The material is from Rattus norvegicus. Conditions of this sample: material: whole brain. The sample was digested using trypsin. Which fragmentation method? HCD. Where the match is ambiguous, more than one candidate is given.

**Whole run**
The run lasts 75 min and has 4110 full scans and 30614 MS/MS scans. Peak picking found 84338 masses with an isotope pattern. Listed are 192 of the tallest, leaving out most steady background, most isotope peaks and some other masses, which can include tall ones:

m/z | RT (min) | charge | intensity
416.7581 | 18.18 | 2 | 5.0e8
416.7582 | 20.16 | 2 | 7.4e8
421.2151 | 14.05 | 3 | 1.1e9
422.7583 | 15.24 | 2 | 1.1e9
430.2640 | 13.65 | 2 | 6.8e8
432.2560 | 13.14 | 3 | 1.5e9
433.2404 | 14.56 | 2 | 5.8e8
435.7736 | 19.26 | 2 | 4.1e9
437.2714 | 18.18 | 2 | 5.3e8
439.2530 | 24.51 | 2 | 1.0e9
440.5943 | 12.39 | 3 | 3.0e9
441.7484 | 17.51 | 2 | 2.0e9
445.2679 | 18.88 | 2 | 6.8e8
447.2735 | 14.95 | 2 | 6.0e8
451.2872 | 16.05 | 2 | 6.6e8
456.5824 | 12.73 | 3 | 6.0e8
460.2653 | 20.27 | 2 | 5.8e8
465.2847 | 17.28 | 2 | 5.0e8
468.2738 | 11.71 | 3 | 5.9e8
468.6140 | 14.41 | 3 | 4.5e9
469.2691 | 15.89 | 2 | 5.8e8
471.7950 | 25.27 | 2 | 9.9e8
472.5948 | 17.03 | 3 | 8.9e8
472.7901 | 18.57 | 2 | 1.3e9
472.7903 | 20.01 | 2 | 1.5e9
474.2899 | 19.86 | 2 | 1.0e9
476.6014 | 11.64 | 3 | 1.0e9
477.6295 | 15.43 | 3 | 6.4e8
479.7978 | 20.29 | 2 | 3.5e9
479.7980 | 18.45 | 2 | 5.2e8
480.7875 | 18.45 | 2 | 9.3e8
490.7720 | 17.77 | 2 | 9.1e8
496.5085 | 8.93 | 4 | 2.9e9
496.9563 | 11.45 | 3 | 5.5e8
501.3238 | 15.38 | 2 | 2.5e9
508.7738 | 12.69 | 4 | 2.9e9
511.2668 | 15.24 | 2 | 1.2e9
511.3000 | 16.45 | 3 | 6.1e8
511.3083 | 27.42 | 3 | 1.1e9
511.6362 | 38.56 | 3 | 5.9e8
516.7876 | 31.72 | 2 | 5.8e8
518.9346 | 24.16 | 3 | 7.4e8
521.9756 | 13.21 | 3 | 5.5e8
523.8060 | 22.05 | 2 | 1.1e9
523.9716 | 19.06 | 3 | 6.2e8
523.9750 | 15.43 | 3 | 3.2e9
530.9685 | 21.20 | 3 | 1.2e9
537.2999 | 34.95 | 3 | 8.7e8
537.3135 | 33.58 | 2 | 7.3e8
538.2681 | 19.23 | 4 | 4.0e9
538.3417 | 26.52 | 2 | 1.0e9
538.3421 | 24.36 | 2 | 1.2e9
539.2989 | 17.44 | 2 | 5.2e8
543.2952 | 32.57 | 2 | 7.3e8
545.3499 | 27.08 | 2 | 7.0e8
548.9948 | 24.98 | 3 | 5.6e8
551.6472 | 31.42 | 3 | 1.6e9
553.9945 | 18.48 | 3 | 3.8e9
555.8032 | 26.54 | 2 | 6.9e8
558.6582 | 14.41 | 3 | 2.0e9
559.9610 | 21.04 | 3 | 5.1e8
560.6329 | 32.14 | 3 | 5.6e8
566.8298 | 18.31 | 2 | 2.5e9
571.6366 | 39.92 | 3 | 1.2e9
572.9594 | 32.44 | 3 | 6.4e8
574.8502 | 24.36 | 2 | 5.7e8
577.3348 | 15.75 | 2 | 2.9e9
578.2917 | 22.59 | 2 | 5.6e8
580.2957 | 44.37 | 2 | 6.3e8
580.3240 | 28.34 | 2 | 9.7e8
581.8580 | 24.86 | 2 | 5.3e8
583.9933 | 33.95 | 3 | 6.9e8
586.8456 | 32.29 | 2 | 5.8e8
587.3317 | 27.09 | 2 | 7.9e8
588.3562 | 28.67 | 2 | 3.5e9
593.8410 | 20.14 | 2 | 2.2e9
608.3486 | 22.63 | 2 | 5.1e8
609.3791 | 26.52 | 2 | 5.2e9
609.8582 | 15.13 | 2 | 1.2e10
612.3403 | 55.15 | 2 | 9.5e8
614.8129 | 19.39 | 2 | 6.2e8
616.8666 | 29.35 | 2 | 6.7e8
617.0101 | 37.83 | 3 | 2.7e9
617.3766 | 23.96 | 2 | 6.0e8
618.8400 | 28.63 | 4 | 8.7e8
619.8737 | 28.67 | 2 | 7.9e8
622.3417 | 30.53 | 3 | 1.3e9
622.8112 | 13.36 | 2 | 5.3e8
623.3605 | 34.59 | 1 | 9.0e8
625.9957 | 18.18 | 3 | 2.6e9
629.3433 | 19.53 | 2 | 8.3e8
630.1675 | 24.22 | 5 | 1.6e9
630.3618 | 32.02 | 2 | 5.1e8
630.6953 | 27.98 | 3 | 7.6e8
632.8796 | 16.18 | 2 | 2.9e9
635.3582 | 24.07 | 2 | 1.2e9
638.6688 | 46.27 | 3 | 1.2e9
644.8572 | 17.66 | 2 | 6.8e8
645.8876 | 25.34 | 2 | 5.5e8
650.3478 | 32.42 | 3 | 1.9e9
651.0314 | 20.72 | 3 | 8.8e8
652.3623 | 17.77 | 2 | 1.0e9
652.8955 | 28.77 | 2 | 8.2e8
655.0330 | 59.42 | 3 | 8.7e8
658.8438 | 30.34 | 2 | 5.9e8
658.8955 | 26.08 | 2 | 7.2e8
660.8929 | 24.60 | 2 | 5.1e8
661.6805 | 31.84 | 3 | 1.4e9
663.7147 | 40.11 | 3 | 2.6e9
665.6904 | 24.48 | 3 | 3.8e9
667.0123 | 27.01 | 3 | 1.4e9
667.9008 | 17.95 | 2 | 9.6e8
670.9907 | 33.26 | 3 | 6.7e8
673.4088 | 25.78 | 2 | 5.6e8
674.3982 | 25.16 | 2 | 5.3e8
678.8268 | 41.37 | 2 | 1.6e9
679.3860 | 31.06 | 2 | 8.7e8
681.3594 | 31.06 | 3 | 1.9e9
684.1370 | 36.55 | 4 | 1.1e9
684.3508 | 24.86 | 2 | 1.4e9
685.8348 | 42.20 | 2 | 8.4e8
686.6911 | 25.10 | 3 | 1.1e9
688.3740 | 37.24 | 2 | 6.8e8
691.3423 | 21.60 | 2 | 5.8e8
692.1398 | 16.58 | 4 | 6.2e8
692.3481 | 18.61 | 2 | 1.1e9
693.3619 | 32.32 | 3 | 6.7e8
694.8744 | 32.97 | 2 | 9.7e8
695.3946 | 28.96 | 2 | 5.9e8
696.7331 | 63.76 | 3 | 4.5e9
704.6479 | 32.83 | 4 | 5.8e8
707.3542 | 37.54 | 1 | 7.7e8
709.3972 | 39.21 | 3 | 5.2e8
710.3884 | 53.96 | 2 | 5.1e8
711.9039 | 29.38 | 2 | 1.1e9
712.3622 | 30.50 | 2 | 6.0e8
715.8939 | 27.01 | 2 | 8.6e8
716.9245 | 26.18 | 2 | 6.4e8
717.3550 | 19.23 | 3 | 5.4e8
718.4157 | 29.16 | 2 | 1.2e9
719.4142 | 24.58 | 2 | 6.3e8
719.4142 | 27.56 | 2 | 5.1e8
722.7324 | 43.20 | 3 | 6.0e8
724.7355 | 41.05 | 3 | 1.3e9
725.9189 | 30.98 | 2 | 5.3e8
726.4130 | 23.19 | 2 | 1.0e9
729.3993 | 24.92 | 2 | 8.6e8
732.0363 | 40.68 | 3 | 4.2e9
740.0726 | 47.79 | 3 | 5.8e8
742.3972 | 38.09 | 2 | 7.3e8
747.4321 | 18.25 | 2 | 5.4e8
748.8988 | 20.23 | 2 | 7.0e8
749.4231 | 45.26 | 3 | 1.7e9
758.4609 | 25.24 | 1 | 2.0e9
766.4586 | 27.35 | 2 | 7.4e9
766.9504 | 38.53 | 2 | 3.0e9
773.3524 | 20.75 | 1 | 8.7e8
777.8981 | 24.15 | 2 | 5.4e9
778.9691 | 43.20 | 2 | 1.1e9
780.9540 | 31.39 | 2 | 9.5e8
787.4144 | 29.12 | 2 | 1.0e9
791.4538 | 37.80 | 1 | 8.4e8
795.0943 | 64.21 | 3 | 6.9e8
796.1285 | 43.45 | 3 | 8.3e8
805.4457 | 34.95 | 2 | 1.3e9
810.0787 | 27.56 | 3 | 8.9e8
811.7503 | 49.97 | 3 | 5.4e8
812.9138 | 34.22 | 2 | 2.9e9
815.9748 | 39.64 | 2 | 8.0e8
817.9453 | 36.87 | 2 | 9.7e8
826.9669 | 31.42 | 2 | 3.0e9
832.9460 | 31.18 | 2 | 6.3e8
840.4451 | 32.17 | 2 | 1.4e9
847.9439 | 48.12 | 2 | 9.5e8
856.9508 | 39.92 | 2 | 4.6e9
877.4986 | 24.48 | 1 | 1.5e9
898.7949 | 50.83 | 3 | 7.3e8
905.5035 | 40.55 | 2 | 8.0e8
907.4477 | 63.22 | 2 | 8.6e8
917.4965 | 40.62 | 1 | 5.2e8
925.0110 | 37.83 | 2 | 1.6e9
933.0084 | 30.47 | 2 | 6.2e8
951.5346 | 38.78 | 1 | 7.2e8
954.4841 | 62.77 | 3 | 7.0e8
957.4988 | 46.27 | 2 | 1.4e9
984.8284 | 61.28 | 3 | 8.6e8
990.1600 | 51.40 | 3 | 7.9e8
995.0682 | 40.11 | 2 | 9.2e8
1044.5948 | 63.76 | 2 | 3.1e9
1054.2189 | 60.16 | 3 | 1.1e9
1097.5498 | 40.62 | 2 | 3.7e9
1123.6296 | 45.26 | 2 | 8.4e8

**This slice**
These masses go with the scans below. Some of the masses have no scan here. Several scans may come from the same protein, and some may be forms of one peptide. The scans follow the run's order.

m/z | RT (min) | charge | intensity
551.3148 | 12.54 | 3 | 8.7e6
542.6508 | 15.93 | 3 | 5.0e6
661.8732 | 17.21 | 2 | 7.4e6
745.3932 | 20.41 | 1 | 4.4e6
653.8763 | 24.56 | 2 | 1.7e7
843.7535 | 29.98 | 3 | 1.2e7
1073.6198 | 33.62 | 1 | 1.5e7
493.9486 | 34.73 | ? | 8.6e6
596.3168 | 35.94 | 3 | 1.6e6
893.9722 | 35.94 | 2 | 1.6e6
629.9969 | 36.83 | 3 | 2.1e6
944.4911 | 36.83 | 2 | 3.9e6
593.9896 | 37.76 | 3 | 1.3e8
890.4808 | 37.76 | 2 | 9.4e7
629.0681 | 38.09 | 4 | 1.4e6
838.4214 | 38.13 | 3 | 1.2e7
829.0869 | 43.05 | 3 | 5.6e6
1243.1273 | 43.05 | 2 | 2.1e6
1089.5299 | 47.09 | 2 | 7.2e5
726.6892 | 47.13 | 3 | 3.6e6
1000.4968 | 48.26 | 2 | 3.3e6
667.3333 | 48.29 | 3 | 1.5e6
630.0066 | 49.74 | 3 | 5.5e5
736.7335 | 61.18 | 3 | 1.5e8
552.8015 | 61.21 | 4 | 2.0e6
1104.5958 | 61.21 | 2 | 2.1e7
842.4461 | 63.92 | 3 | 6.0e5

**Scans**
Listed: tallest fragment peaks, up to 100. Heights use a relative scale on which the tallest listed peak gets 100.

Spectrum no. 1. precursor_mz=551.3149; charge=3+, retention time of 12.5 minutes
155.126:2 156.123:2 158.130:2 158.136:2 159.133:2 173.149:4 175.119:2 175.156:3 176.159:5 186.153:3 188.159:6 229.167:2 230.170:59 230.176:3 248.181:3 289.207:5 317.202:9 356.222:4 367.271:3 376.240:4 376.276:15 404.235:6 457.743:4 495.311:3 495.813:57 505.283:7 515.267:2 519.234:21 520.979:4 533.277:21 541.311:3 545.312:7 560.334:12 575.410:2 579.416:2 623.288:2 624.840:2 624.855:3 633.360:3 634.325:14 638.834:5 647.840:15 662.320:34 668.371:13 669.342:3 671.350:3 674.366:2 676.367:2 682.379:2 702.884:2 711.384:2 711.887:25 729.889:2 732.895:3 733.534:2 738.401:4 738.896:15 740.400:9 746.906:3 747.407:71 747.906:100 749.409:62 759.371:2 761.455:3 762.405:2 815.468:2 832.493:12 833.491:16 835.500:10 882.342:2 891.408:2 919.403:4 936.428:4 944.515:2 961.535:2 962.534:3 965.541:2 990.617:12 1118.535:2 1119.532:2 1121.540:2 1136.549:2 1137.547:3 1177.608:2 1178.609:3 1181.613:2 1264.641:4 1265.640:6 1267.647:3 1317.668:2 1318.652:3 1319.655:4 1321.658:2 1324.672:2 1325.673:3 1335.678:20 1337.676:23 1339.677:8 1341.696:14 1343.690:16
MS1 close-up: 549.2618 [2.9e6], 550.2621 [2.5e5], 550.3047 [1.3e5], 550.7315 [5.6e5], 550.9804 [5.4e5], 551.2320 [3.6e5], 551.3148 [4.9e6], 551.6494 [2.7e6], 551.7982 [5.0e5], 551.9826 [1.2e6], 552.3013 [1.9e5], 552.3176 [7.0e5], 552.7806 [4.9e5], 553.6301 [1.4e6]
Ranked matches:
- [+229.1629]-SSEEPC[+57.0215]K[+229.1629]K[+229.1629], probability 0.99
Peak assignments: {"230.17": "intact tag", "495.81": "y4²⁺", "662.32": "b4", "533.28": "b3", "376.28": "y1", "634.33": "a4", "668.37": "y7²⁺", "560.33": "y5²⁺", "990.62": "y4", "317.20": "b1", "545.31": "parent-H2O³⁺", "505.28": "a3", "404.24": "b2", "638.83": "b7²⁺", "289.21": "a1", "376.24": "a2", "919.40": "b6", "367.27": "y2²⁺", "624.86": "y6²⁺", "759.37": "b5", "891.41": "a6", "733.53": "y2", "515.27": "b3-H2O"}

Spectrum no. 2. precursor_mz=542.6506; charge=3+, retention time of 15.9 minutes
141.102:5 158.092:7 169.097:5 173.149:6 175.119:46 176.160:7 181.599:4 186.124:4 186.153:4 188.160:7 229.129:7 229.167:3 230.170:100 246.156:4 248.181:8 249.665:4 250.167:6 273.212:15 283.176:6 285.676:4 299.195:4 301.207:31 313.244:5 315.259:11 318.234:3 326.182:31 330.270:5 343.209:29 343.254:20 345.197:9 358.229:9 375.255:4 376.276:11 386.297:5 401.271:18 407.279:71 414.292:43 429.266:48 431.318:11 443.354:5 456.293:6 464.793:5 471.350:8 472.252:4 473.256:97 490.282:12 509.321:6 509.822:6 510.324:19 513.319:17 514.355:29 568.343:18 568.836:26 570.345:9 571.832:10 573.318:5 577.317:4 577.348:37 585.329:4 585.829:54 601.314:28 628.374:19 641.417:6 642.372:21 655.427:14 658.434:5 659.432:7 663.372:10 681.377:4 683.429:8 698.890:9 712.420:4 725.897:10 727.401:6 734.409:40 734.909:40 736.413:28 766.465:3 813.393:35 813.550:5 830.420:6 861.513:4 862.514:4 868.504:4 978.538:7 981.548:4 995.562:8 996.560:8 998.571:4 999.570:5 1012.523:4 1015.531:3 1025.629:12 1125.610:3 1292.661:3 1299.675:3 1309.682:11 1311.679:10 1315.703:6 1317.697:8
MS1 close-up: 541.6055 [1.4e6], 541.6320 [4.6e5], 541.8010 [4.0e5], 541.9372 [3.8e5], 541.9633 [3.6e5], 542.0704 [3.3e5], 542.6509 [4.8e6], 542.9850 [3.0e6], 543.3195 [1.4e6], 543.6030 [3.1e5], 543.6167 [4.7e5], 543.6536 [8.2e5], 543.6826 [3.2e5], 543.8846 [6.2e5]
Ranked matches:
- [+229.1629]-AGDQPDK[+229.1629]IPAR, probability 0.99
Peak assignments: {"230.17": "intact tag", "473.26": "b3", "407.28": "y5²⁺", "585.83": "b7²⁺", "175.12": "y1", "577.35": "y8²⁺", "813.39": "b6", "301.21": "b1", "326.18": "y3-NH3", "343.21": "y3", "601.31": "b4", "568.84": "y8-NH3²⁺", "642.37": "b8²⁺", "568.34": "y8-H2O²⁺", "513.32": "y7²⁺", "273.21": "a1", "1025.63": "y7", "663.37": "y10²⁺", "358.23": "b2", "570.35": "internal PDK[+229.1629]", "471.35": "internal K[+229.1629]I", "683.43": "internal PDK[+229.1629]I", "158.09": "y1-NH3", "229.13": "y2-NH3", "456.29": "y4", "573.32": "a4", "813.55": "y5", "169.10": "internal PA", "464.79": "y6²⁺", "141.10": "internal PA-CO", "443.35": "internal K[+229.1629]I-CO", "577.32": "b7-NH3²⁺", "246.16": "y2"}

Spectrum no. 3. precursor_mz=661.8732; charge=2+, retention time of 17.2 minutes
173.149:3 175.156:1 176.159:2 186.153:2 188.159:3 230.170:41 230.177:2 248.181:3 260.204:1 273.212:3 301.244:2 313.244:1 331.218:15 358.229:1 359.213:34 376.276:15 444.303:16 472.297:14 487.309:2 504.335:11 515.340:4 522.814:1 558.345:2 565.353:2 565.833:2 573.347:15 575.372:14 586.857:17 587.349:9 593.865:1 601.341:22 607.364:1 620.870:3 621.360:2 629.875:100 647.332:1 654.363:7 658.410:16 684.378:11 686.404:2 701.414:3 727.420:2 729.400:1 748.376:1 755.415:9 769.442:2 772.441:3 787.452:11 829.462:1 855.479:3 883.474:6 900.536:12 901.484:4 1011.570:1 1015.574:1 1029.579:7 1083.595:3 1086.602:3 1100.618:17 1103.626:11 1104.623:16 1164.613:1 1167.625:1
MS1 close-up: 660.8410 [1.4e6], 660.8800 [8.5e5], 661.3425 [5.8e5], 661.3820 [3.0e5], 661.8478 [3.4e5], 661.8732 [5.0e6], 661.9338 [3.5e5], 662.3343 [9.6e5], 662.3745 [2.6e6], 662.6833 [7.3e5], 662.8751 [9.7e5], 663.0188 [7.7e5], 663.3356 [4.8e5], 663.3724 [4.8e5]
Ranked matches:
- [+229.1629]-EIEM[+15.9949]AQK[+229.1629], probability 0.99
Peak assignments: {"629.88": "parent-CH4SO²⁺", "230.17": "intact tag", "359.21": "b1", "601.34": "b3", "444.30": "a2", "658.41": "y4-CH4SO", "376.28": "y1", "573.35": "a3", "331.22": "a1", "472.30": "b2", "575.37": "y3", "900.54": "y6-CH4SO", "684.38": "b4-CH4SO", "787.45": "y5-CH4SO", "504.34": "y2", "755.42": "b5-CH4SO", "883.47": "b6-CH4SO", "487.31": "y2-NH3", "558.35": "y3-NH3", "748.38": "b4"}

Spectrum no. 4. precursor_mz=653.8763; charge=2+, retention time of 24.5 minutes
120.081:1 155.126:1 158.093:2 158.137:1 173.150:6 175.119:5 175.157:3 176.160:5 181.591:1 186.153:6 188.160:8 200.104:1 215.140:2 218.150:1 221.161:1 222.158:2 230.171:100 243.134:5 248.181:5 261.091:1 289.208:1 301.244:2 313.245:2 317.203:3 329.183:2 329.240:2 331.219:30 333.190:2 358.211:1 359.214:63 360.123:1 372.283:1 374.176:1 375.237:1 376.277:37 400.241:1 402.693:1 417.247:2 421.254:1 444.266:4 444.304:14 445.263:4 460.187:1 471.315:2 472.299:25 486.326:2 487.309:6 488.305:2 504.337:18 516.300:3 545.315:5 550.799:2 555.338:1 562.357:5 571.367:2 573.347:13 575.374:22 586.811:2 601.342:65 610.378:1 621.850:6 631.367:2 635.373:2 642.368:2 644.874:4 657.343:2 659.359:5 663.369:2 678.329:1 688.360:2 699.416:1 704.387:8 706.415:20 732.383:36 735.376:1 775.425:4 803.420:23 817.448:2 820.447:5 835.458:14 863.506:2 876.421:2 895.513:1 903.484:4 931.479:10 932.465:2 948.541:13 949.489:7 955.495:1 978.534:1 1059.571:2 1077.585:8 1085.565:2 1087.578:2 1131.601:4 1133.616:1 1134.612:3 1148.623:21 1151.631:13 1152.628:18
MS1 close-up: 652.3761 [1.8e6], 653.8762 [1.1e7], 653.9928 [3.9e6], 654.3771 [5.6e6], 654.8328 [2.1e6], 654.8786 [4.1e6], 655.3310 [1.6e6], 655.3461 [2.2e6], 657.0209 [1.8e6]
Relative to scan 3, this peptide measures about 15.99 Da lighter. Recurring here: scan 3's b1, b2, b3, y1, y2 and y3. Moved by the same mass: scan 3's b4 to 732.38.
Ranked matches:
- [+229.1629]-EIEMAQK[+229.1629], probability 0.99
Peak assignments: {"230.17": "intact tag", "601.34": "b3", "359.21": "b1", "376.28": "y1", "732.38": "b4", "331.22": "a1", "472.30": "b2", "803.42": "b5", "575.37": "y3", "706.42": "y4", "504.34": "y2", "835.46": "y5", "444.30": "a2", "948.54": "y6", "573.35": "a3", "931.48": "b6", "704.39": "a4", "487.31": "y2-NH3", "243.13": "internal IE", "775.43": "a5", "903.48": "a6", "644.87": "parent-H2O²⁺", "817.45": "y5-H2O", "215.14": "internal IE-CO", "486.33": "y2-H2O", "200.10": "internal AQ", "374.18": "internal IEM", "460.19": "internal EMAQ", "261.09": "internal EM"}

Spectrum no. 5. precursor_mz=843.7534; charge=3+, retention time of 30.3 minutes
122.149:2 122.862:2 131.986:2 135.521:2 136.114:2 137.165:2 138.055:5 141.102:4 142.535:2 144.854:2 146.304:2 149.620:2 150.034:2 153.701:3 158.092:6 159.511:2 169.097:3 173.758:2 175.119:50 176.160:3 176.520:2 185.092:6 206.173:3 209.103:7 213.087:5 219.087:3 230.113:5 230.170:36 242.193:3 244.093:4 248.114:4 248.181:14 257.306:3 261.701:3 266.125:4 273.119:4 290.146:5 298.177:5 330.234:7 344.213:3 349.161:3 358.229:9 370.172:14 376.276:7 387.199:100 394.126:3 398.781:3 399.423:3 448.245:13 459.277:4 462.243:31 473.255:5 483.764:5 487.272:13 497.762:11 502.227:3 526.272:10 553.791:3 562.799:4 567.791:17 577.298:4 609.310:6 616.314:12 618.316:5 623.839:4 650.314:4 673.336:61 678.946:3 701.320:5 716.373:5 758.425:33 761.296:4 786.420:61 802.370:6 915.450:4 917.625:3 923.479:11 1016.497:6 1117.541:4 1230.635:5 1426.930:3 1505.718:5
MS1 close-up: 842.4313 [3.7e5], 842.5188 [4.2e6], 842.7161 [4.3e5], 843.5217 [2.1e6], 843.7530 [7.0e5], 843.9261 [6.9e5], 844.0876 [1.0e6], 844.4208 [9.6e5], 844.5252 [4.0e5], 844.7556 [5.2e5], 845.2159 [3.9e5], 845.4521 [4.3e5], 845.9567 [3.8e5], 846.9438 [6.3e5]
Ranked matches:
- [+229.1629]-QEEGLHAGTM[+15.9949]LTTLTAQDPDR, probability 0.99
Peak assignments: {"387.20": "y3", "673.34": "b4", "786.42": "b5", "175.12": "y1", "230.17": "intact tag", "758.43": "a5", "462.24": "b6²⁺", "567.79": "b9-H2O²⁺", "370.17": "y3-NH3", "487.27": "b2", "616.31": "b3", "923.48": "b6", "497.76": "b7²⁺", "526.27": "b8²⁺", "358.23": "b1", "330.23": "a1", "209.10": "internal HA", "185.09": "internal DP-CO", "158.09": "y1-NH3", "1016.50": "y9", "802.37": "y7", "1230.64": "y11", "213.09": "internal DP", "290.15": "y2", "701.32": "y6", "230.11": "internal AGT", "273.12": "y2-NH3", "266.13": "internal HAG", "459.28": "a2", "650.31": "b10²⁺", "244.09": "internal QD", "915.45": "y8", "1117.54": "y10", "502.23": "y4"}

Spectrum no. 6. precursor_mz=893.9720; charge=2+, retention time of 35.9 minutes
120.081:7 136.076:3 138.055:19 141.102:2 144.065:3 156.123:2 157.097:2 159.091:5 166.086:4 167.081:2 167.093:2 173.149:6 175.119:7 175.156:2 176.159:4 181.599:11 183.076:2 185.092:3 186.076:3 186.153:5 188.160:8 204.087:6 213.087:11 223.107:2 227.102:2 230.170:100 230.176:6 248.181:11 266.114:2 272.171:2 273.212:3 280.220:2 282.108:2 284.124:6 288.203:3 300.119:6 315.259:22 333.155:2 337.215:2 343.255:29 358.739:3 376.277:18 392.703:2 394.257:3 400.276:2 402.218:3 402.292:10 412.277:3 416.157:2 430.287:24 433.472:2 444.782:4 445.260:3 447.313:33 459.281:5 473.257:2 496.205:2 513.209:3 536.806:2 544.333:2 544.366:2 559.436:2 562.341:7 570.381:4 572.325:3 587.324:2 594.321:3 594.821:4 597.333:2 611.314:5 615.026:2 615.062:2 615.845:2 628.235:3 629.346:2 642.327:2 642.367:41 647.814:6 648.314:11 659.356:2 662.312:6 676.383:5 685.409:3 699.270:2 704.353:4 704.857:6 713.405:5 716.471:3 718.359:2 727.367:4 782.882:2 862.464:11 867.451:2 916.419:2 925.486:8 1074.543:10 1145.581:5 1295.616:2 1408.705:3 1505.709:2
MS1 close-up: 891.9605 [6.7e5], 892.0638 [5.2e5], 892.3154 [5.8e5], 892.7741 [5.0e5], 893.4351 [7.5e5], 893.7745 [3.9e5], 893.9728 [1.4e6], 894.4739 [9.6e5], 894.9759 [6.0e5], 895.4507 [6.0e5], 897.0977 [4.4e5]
Ranked matches:
- [+229.1629]-LSPDAPDWNDAK[+229.1629], probability 0.99
Peak assignments: {"230.17": "intact tag", "642.37": "b4", "447.31": "y2", "343.26": "b1", "430.29": "b2", "315.26": "a1", "376.28": "y1", "862.46": "y5", "402.29": "a2", "1074.54": "y7", "925.49": "b7", "562.34": "y3", "284.12": "internal PDA", "300.12": "internal SPD", "713.41": "b5", "676.38": "y4", "1145.58": "y8", "159.09": "imm W", "628.24": "internal PDWND", "685.41": "a5", "412.28": "b2-H2O", "513.21": "internal PDWN", "659.36": "y4-NH3", "544.33": "y3-H2O", "496.21": "internal PDAPD", "416.16": "internal DWN", "282.11": "internal SPD-H2O", "699.27": "internal PDWNDA"}

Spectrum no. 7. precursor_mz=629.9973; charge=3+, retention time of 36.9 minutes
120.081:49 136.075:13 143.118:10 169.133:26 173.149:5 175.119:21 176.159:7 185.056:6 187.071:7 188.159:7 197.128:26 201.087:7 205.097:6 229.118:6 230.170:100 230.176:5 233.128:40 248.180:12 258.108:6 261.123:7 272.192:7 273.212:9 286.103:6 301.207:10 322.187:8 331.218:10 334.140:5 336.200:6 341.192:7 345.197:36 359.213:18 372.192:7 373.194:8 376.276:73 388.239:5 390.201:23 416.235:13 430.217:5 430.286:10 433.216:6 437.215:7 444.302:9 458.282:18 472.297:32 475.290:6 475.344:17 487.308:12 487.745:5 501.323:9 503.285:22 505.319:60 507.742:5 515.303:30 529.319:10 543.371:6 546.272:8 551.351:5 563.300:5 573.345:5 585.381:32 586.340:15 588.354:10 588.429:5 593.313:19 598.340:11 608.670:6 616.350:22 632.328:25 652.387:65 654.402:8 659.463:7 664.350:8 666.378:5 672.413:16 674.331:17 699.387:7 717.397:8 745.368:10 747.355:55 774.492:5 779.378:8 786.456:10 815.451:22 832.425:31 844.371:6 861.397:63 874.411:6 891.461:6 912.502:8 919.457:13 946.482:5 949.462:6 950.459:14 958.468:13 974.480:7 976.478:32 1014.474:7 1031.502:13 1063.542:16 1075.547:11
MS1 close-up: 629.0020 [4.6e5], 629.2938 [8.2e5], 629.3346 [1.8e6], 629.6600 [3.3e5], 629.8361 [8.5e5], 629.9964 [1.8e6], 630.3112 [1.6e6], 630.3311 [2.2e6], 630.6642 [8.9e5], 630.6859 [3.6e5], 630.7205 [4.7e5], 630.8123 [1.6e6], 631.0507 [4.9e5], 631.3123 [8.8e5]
Ranked matches:
- [+229.1629]-DLGTTDSGPYFEK[+229.1629], probability 0.99
Peak assignments: {"230.17": "intact tag", "376.28": "y1", "652.39": "y3", "505.32": "y2", "120.08": "imm F", "345.20": "b1", "976.48": "b8", "832.43": "b6", "515.30": "b3", "815.45": "y4", "616.35": "b4", "458.28": "b2", "919.46": "b7", "958.47": "b8-H2O", "136.08": "imm Y", "487.31": "a3", "598.34": "b4-H2O", "430.29": "a2", "588.35": "a4", "912.50": "y5", "717.40": "b5", "699.39": "b5-H2O", "891.46": "a7"}

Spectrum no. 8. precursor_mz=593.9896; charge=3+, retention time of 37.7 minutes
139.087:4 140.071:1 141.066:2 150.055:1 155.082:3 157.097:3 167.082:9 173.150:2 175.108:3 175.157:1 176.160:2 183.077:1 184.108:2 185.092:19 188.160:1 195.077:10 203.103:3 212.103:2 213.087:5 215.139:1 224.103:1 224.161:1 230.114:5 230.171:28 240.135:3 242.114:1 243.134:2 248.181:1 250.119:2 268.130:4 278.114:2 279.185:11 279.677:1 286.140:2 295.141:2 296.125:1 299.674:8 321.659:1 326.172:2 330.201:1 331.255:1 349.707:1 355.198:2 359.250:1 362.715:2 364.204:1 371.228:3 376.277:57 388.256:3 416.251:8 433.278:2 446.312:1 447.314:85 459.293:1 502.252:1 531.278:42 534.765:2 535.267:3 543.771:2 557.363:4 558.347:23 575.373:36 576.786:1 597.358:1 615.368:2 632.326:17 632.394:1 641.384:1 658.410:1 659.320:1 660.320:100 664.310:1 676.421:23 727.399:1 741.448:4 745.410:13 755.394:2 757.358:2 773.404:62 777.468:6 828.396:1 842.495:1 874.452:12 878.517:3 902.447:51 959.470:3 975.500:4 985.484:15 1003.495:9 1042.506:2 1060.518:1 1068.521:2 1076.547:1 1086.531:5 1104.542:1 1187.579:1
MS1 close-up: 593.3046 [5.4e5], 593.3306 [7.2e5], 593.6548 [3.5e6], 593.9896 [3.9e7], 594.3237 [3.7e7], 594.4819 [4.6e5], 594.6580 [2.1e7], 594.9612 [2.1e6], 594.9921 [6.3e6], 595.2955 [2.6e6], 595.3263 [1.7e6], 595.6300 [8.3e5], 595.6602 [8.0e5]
Ranked matches:
- [+229.1629]-WDELETTTQAK[+229.1629], probability 0.99
Peak assignments: {"660.32": "b3", "447.31": "y2", "773.40": "b4", "376.28": "y1", "902.45": "b5", "531.28": "b2", "575.37": "y3", "230.17": "intact tag", "558.35": "y3-NH3", "676.42": "y4", "185.09": "internal TT-H2O", "632.33": "a3", "985.48": "b6-H2O", "745.41": "a4", "874.45": "a5", "1003.50": "b6", "416.25": "b1", "777.47": "y5", "230.11": "internal TQ", "1086.53": "b7-H2O", "557.36": "y3-H2O", "975.50": "a6", "388.26": "a1", "175.11": "internal TT-CO", "878.52": "y6", "203.10": "internal TT", "755.39": "b4-H2O", "243.13": "internal EL", "212.10": "internal TQ-H2O", "224.16": "y2²⁺", "658.41": "y4-H2O", "1076.55": "a7", "359.25": "y1-NH3", "1187.58": "b8-H2O", "279.68": "y3-NH3²⁺", "215.14": "internal EL-CO", "330.20": "y4-NH3²⁺", "1104.54": "b7"}

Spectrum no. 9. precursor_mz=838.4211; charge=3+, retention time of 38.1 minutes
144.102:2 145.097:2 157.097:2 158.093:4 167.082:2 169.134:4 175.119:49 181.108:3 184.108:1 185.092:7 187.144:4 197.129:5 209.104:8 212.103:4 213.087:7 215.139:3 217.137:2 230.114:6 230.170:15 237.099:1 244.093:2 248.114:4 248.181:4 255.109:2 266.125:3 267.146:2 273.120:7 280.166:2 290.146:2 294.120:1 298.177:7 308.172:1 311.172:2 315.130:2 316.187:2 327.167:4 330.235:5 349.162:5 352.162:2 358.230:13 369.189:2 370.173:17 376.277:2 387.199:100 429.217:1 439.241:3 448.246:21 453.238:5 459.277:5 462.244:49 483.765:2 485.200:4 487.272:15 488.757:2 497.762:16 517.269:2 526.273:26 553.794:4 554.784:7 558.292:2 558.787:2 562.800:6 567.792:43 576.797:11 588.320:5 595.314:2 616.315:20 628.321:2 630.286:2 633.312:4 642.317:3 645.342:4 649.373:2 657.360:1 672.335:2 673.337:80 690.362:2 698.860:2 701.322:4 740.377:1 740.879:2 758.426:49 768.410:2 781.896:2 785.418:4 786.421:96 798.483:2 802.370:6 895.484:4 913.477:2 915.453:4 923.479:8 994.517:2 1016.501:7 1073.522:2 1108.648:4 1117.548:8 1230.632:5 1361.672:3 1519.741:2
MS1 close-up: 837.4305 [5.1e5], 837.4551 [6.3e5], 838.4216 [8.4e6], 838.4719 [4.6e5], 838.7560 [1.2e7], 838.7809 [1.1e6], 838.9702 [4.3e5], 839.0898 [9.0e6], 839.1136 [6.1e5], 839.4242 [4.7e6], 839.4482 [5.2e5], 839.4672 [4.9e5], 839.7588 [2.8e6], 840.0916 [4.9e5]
Relative to scan 5, the neutral mass is about 16.00 Da lighter. Recurring here: that scan's y2, y3, y6, y7, y8, y9, y10 and y11. Shifted by that mass, divided by the ion's charge: that scan's b10²⁺ to 642.32.
Ranked matches:
- [+229.1629]-QEEGLHAGTMLTTLTAQDPDR, probability 0.99
Peak assignments: {"387.20": "y3", "786.42": "b5", "673.34": "b4", "462.24": "b6²⁺", "758.43": "a5", "175.12": "y1", "567.79": "b9-H2O²⁺", "526.27": "b8²⁺", "616.32": "b3", "370.17": "y3-NH3", "497.76": "b7²⁺", "487.27": "b2", "230.17": "intact tag", "358.23": "b1", "576.80": "b9²⁺", "1117.55": "y10", "209.10": "internal HA", "923.48": "b6", "298.18": "internal LTT-H2O", "213.09": "internal DP", "273.12": "y2-NH3", "1016.50": "y9", "185.09": "internal DP-CO", "230.11": "internal AGT", "802.37": "y7", "197.13": "internal LT-H2O", "588.32": "a3", "453.24": "b6-H2O²⁺", "459.28": "a2", "1230.63": "y11", "330.24": "a1", "701.32": "y6", "212.10": "internal AGT-H2O", "158.09": "y1-NH3", "633.31": "b10-H2O²⁺", "915.45": "y8", "895.48": "a6", "485.20": "y4-NH3", "645.34": "a4", "187.14": "internal LT-CO", "215.14": "internal LT", "642.32": "b10²⁺", "181.11": "internal HA-CO", "1361.67": "y12", "266.13": "internal HAG", "290.15": "y2", "244.09": "internal QD", "369.19": "y3-H2O", "1519.74": "y14", "768.41": "b5-H2O", "517.27": "b8-H2O²⁺", "672.34": "y12-H2O²⁺", "698.86": "b11²⁺", "315.13": "internal AQD", "488.76": "b7-H2O²⁺", "994.52": "b7", "740.88": "b12-H2O²⁺+i", "316.19": "internal LTT", "630.29": "y5", "740.38": "b12-H2O²⁺", "308.17": "internal GLH"}

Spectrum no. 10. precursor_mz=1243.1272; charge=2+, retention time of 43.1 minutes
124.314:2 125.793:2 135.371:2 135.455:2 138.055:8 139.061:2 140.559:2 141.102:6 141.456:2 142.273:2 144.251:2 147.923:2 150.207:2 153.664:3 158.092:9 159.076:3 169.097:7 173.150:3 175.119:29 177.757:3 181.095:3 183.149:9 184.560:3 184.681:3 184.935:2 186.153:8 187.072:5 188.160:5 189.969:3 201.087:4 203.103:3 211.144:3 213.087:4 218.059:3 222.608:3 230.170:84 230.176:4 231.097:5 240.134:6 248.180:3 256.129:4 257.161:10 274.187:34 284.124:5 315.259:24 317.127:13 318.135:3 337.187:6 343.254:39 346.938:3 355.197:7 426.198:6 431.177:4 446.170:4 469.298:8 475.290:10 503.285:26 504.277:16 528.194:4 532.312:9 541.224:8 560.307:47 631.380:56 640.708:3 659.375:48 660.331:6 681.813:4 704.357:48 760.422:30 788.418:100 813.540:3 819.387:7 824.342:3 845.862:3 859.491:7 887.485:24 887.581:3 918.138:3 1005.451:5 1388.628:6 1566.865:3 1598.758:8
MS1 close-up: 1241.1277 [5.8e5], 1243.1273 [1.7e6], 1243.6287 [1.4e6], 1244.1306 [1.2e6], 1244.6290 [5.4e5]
Ranked matches:
- [+229.1629]-LC[+57.0215]GVEVPLGSPAAGEDAETEVR, probability 0.99
Peak assignments: {"788.42": "b5", "230.17": "intact tag", "631.38": "a4", "659.38": "b4", "704.36": "y6", "560.31": "b3", "343.25": "b1", "274.19": "y2", "760.42": "a5", "175.12": "y1", "503.29": "b2", "315.26": "a1", "887.49": "b6", "504.28": "y4", "317.13": "internal C[+57.0215]GV", "257.16": "y2-NH3", "475.29": "a2", "183.15": "internal PL-CO", "158.09": "y1-NH3", "532.31": "a3", "541.22": "internal PAAGED", "1598.76": "y16", "169.10": "internal PA", "819.39": "y7", "859.49": "a6", "355.20": "internal PLGS", "1388.63": "y14", "240.13": "internal PAA", "141.10": "internal PA-CO", "426.20": "internal PAAGE", "231.10": "internal ET", "1005.45": "y9", "187.07": "internal GE", "213.09": "internal ET-H2O", "201.09": "internal AE", "256.13": "internal SPA", "446.17": "internal C[+57.0215]GVE", "431.18": "internal AETE", "211.14": "internal PL", "218.06": "internal C[+57.0215]G", "159.08": "internal GE-CO", "203.10": "internal ET-CO"}

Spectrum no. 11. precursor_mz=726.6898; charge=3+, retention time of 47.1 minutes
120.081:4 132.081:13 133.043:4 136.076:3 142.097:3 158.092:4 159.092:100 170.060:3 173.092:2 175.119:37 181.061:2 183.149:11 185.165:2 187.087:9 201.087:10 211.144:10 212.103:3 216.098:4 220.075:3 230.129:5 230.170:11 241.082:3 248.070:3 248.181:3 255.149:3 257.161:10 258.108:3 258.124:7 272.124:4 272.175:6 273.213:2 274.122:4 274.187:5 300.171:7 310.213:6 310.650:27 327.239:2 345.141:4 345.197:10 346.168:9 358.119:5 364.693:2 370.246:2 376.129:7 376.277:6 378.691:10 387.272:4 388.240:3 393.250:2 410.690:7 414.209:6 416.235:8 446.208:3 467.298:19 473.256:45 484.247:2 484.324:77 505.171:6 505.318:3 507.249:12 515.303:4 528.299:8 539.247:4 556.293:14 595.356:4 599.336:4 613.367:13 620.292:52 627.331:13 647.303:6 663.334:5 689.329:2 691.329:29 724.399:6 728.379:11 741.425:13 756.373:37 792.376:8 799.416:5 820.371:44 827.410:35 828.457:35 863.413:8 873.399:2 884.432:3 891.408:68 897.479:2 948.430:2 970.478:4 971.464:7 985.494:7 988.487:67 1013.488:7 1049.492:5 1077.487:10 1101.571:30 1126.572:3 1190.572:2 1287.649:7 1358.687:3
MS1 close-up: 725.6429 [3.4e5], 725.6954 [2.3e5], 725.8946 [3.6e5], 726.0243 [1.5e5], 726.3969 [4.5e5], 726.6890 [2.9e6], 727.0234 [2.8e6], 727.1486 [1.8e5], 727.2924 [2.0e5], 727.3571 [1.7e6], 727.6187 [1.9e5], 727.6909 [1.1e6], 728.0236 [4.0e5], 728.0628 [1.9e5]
Ranked matches:
- [+229.1629]-DAGM[+15.9949]AEAWLC[+57.0215]SQEPLVR, probability 0.99
Peak assignments: {"159.09": "imm W", "484.32": "y4", "891.41": "b7", "988.49": "y8", "620.29": "b4", "473.26": "b3", "820.37": "b6", "756.37": "b6-CH4SO", "175.12": "y1", "828.46": "y7", "827.41": "b7-CH4SO", "1101.57": "y9", "691.33": "b5", "467.30": "y4-NH3", "556.29": "b4-CH4SO", "741.43": "y6", "627.33": "b5-CH4SO", "613.37": "y5", "230.17": "intact tag", "183.15": "internal PL-CO", "345.20": "b1", "1077.49": "b8", "211.14": "internal PL", "257.16": "y2-NH3", "201.09": "internal AE", "792.38": "a6", "416.24": "b2", "863.41": "a7", "1287.65": "y10", "258.12": "internal AW", "300.17": "internal WL", "971.46": "y8-NH3", "376.13": "internal C[+57.0215]SQ", "1013.49": "b8-CH4SO", "505.17": "internal C[+57.0215]SQE", "310.21": "internal PLV", "272.18": "internal WL-CO", "724.40": "y6-NH3", "1049.49": "a8", "230.13": "internal AW-CO", "358.12": "internal C[+57.0215]SQ-H2O", "663.33": "a5", "274.19": "y2", "272.12": "internal AEA", "595.36": "y5-H2O", "345.14": "internal SQE", "274.12": "internal LC[+57.0215]", "216.10": "internal SQ", "387.27": "y3", "133.04": "imm C(cam)", "158.09": "y1-NH3", "970.48": "y8-H2O", "248.07": "internal C[+57.0215]S", "258.11": "internal QE", "220.08": "internal C[+57.0215]S-CO", "388.24": "a2", "1358.69": "y11", "1126.57": "b9-CH4SO", "873.40": "b7-H2O", "1190.57": "b9", "370.25": "y3-NH3", "173.09": "internal AE-CO"}

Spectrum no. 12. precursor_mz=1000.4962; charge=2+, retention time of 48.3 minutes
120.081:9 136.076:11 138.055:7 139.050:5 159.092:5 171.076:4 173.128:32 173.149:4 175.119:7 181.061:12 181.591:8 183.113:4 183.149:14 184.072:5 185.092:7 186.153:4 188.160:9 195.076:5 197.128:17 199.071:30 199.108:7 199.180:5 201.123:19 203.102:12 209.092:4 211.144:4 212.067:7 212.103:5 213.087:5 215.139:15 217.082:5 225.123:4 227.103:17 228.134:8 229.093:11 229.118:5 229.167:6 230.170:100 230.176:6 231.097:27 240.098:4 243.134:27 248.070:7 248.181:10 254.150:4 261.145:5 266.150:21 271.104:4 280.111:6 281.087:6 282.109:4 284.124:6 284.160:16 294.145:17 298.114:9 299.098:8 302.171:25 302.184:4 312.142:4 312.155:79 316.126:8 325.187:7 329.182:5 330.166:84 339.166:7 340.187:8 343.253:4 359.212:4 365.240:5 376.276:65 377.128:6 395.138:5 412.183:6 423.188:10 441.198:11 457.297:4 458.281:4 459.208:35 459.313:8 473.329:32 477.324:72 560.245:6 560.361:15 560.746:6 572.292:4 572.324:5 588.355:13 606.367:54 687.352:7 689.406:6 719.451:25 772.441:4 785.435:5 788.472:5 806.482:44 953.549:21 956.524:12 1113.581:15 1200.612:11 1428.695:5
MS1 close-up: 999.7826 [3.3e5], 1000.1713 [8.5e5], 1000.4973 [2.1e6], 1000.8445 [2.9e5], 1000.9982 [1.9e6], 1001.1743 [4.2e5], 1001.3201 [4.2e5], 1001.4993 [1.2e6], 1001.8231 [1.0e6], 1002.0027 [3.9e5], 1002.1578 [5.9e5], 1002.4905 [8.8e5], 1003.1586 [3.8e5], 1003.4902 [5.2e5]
Ranked matches:
- [+42.0106]-SSLEINNSC[+57.0215]FSLETK[+229.1629], probability 0.99
Peak assignments: {"230.17": "intact tag", "330.17": "b3", "312.16": "b3-H2O", "477.32": "y2", "376.28": "y1", "606.37": "y3", "806.48": "y5", "459.21": "b4", "173.13": "internal SL-CO", "199.07": "b2-H2O", "231.10": "internal ET", "243.13": "internal LE", "302.17": "a3", "719.45": "y4", "953.55": "y6", "201.12": "internal SL", "215.14": "internal LE-CO", "1113.58": "y7", "588.36": "y3-H2O", "203.10": "internal ET-CO", "1200.61": "y8", "229.09": "internal NN", "441.20": "b4-H2O", "120.08": "imm F", "298.11": "internal NNS-H2O", "459.31": "y2-H2O", "316.13": "internal NNS", "228.13": "internal IN", "248.07": "internal SC[+57.0215]", "377.13": "internal SC[+57.0215]F-H2O", "213.09": "internal ET-H2O", "395.14": "internal SC[+57.0215]F", "788.47": "y5-H2O", "217.08": "b2", "1428.70": "y10", "183.11": "internal SL-H2O", "225.12": "internal LE-H2O", "572.29": "b5"}

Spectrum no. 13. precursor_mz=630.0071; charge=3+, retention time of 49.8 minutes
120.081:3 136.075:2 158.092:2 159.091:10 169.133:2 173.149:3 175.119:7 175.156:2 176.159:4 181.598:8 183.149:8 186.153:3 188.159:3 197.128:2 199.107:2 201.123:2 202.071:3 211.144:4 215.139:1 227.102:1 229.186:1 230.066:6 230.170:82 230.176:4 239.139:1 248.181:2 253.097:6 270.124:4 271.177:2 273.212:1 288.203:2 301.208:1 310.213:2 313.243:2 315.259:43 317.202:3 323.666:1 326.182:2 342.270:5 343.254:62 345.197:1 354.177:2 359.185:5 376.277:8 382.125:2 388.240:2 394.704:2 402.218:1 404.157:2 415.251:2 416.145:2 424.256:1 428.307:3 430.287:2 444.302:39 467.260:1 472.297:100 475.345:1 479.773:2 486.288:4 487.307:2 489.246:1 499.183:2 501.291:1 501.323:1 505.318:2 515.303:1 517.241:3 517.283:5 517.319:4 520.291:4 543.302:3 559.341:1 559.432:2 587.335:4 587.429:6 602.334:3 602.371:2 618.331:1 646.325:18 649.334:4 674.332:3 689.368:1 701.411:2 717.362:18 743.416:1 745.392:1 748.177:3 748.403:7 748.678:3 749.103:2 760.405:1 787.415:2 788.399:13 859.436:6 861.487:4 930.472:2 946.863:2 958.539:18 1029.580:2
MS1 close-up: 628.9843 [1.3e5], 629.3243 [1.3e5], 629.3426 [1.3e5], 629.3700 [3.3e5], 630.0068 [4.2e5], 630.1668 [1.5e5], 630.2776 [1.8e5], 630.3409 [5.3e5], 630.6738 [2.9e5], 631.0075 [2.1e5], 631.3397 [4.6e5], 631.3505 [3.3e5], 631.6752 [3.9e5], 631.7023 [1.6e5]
Ranked matches:
- [+229.1629]-SAEEAAAAPLVETMLR, probability 0.99
Peak assignments: {"230.17": "intact tag", "717.36": "b5", "646.33": "b4", "958.54": "y8", "788.40": "b6", "748.40": "y6", "175.12": "y1", "859.44": "b7", "517.28": "b3", "520.29": "y4", "649.33": "y5", "861.49": "y7", "317.20": "b1", "930.47": "b8", "288.20": "y2", "388.24": "b2", "1029.58": "y9", "479.77": "y8²⁺", "158.09": "y1-NH3", "271.18": "y2-NH3", "618.33": "a4", "402.22": "y3-NH3", "760.41": "a6", "689.37": "a5"}

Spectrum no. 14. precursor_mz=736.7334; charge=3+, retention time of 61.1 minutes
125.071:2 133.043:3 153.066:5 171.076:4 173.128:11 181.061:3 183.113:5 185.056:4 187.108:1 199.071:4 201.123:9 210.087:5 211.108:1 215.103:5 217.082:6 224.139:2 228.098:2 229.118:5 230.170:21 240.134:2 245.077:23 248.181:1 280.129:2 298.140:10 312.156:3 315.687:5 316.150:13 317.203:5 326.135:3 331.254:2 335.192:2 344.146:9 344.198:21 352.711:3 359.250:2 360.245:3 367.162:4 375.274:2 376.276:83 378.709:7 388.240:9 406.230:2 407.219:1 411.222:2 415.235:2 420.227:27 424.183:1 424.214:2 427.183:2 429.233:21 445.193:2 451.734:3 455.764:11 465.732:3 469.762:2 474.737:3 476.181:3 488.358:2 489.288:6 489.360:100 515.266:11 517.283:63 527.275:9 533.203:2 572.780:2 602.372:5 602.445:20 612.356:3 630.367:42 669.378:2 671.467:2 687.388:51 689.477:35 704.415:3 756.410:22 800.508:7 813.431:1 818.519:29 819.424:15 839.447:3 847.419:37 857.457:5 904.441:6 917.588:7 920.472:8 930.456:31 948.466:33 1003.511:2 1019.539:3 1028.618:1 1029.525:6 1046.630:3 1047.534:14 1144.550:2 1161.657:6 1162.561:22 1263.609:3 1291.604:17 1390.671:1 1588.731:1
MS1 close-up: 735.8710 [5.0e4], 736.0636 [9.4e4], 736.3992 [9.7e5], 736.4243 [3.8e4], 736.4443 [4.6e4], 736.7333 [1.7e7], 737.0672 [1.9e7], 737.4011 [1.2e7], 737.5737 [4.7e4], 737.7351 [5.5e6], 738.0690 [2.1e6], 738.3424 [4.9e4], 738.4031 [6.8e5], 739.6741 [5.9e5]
Ranked matches:
- [+229.1629]-SAELGC[+57.0215]TVDEVESLIK[+229.1629], probability 0.99
Peak assignments: {"489.36": "y2", "376.28": "y1", "517.28": "b3", "687.39": "b5", "630.37": "b4", "847.42": "b6", "689.48": "y4", "948.47": "b7", "930.46": "b7-H2O", "818.52": "y5", "245.08": "internal DE", "1162.56": "b9", "230.17": "intact tag", "429.23": "internal VESL", "602.45": "y3", "1291.60": "b10", "819.42": "a6", "1047.53": "b8", "316.15": "internal TVD", "173.13": "internal TV-CO", "298.14": "internal TVD-H2O", "201.12": "internal TV", "388.24": "b2", "344.15": "internal VDE", "920.47": "a7", "917.59": "y6", "800.51": "y5-H2O", "217.08": "internal ES", "489.29": "a3", "1029.53": "b8-H2O", "1161.66": "y8", "183.11": "internal TV-H2O", "229.12": "internal EV", "317.20": "b1", "602.37": "a4", "215.10": "internal VD", "199.07": "internal ES-H2O", "133.04": "imm C(cam)", "1019.54": "a8", "1263.61": "a10", "476.18": "internal C[+57.0215]TVD", "612.36": "b4-H2O", "360.25": "a2", "1046.63": "y7", "326.14": "internal VDE-H2O", "445.19": "internal TVDE", "669.38": "b5-H2O", "359.25": "y1-NH3", "671.47": "y4-H2O", "1144.55": "b9-H2O", "187.11": "internal VD-CO", "1390.67": "b11", "1028.62": "y7-H2O", "1588.73": "b13-H2O", "211.11": "internal EV-H2O"}

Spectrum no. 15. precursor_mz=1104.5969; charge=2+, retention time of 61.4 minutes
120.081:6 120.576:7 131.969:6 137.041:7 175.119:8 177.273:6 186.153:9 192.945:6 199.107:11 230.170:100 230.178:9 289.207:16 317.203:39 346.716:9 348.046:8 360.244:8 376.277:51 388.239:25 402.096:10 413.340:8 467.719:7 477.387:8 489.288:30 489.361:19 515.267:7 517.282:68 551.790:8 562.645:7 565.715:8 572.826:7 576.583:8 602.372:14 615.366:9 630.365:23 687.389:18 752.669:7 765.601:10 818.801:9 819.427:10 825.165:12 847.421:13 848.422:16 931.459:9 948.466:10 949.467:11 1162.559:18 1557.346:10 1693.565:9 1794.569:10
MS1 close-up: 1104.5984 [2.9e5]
Same neutral mass as scan 14, in a different charge state and at about the same time. Recurring here: scan 14's b3, b4, b5, b6, b7, b9, y1 and y2.
Ranked matches:
- [+229.1629]-SAELGC[+57.0215]TVDEVESLIK[+229.1629], probability 0.99
Peak assignments: {"230.17": "intact tag", "517.28": "b3", "376.28": "y1", "317.20": "b1", "489.29": "a3", "388.24": "b2", "630.37": "b4", "489.36": "y2", "1162.56": "b9", "687.39": "b5", "289.21": "a1", "602.37": "a4", "847.42": "b6", "949.47": "b7+i", "948.47": "b7", "819.43": "a6", "360.24": "a2"}

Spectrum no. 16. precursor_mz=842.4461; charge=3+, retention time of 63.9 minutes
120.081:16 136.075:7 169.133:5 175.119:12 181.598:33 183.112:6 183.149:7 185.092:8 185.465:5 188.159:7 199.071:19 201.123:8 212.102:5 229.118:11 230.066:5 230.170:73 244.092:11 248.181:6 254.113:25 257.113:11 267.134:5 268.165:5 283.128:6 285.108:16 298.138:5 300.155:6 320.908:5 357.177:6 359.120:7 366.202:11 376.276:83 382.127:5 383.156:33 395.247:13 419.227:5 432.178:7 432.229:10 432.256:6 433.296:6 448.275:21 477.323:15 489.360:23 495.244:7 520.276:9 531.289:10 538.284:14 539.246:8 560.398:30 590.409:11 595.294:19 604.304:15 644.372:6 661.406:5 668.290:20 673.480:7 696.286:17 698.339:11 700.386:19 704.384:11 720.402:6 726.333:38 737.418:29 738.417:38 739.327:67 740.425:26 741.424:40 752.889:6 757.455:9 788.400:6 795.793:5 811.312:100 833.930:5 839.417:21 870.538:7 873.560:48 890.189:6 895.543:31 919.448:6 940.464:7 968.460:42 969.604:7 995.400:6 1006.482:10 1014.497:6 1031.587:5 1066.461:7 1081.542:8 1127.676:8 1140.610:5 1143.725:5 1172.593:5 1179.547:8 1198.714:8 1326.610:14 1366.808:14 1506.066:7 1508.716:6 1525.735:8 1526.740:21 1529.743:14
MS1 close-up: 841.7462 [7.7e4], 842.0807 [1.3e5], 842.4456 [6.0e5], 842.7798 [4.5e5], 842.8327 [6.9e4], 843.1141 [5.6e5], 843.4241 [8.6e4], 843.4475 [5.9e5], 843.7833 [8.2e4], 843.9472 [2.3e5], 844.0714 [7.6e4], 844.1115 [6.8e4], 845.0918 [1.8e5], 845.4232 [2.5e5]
Ranked matches:
- [+229.1629]-SDYMLEIADQVDQDIALK[+229.1629], probability 0.99
Peak assignments: {"376.28": "y1", "230.17": "intact tag", "968.46": "b6", "726.33": "b4", "560.40": "y3", "489.36": "y2", "839.42": "b5", "595.29": "b3", "698.34": "a4", "432.23": "b2", "1081.54": "b7", "673.48": "y4", "940.46": "a6", "136.08": "imm Y", "1031.59": "y7"}

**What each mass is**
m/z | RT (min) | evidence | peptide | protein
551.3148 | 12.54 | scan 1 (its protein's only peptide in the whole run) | [+229.1629]-SSEEPC[+57.0215]K[+229.1629]K[+229.1629] | Mlc1 (rests on one peptide)
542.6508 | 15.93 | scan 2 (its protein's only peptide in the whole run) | [+229.1629]-AGDQPDK[+229.1629]IPAR | Usp54 (rests on one peptide)
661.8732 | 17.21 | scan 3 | [+229.1629]-EIEM[+15.9949]AQK[+229.1629] | Ptk2
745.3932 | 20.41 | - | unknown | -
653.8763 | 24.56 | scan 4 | [+229.1629]-EIEMAQK[+229.1629] | Ptk2
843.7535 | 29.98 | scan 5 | [+229.1629]-QEEGLHAGTM[+15.9949]LTTLTAQDPDR | Cdh2
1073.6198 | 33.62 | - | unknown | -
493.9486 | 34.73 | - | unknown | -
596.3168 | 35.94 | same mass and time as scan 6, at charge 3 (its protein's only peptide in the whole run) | [+229.1629]-LSPDAPDWNDAK[+229.1629] | Fgd4 (rests on one peptide)
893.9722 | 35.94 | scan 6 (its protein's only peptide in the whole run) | [+229.1629]-LSPDAPDWNDAK[+229.1629] | Fgd4 (rests on one peptide)
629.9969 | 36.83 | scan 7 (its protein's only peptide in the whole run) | [+229.1629]-DLGTTDSGPYFEK[+229.1629] | Tnrc6b (rests on one peptide)
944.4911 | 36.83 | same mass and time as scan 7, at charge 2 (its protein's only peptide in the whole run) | [+229.1629]-DLGTTDSGPYFEK[+229.1629] | Tnrc6b (rests on one peptide)
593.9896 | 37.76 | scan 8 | [+229.1629]-WDELETTTQAK[+229.1629] | Sptbn2
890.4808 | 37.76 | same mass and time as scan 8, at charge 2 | [+229.1629]-WDELETTTQAK[+229.1629] | Sptbn2
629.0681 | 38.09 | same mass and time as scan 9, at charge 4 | [+229.1629]-QEEGLHAGTMLTTLTAQDPDR | Cdh2
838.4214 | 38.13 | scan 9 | [+229.1629]-QEEGLHAGTMLTTLTAQDPDR | Cdh2
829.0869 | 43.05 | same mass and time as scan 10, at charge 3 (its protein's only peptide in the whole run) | [+229.1629]-LC[+57.0215]GVEVPLGSPAAGEDAETEVR | Sgpp1 (rests on one peptide)
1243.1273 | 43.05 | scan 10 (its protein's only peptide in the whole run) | [+229.1629]-LC[+57.0215]GVEVPLGSPAAGEDAETEVR | Sgpp1 (rests on one peptide)
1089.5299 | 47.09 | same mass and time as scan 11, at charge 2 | [+229.1629]-DAGM[+15.9949]AEAWLC[+57.0215]SQEPLVR | Sptbn2
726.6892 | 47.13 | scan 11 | [+229.1629]-DAGM[+15.9949]AEAWLC[+57.0215]SQEPLVR | Sptbn2
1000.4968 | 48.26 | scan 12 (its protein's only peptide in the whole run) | [+42.0106]-SSLEINNSC[+57.0215]FSLETK[+229.1629] | Mocs2 (rests on one peptide)
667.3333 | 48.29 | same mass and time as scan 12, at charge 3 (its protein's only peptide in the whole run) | [+42.0106]-SSLEINNSC[+57.0215]FSLETK[+229.1629] | Mocs2 (rests on one peptide)
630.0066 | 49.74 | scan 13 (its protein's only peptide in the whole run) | [+229.1629]-SAEEAAAAPLVETMLR | Carns1 (rests on one peptide)
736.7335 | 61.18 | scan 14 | [+229.1629]-SAELGC[+57.0215]TVDEVESLIK[+229.1629] | Sptbn2
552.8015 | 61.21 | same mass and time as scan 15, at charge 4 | [+229.1629]-SAELGC[+57.0215]TVDEVESLIK[+229.1629] | Sptbn2
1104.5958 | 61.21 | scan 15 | [+229.1629]-SAELGC[+57.0215]TVDEVESLIK[+229.1629] | Sptbn2
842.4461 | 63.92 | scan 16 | [+229.1629]-SDYMLEIADQVDQDIALK[+229.1629] | Ptk2

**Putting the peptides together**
- Scans 3, 4 and 16: 2 peptides of Focal adhesion kinase 1 (Ptk2, O35346). These scans cover residues 153-170 and 985-991 of its 1055 residues.
- Scans 8, 11, 14 and 15: 3 peptides of Spectrin beta chain, non-erythrocytic 2 (Sptbn2, Q9QWN8). These scans cover residues 1365-1375 and 2021-2053 of its 2388 residues.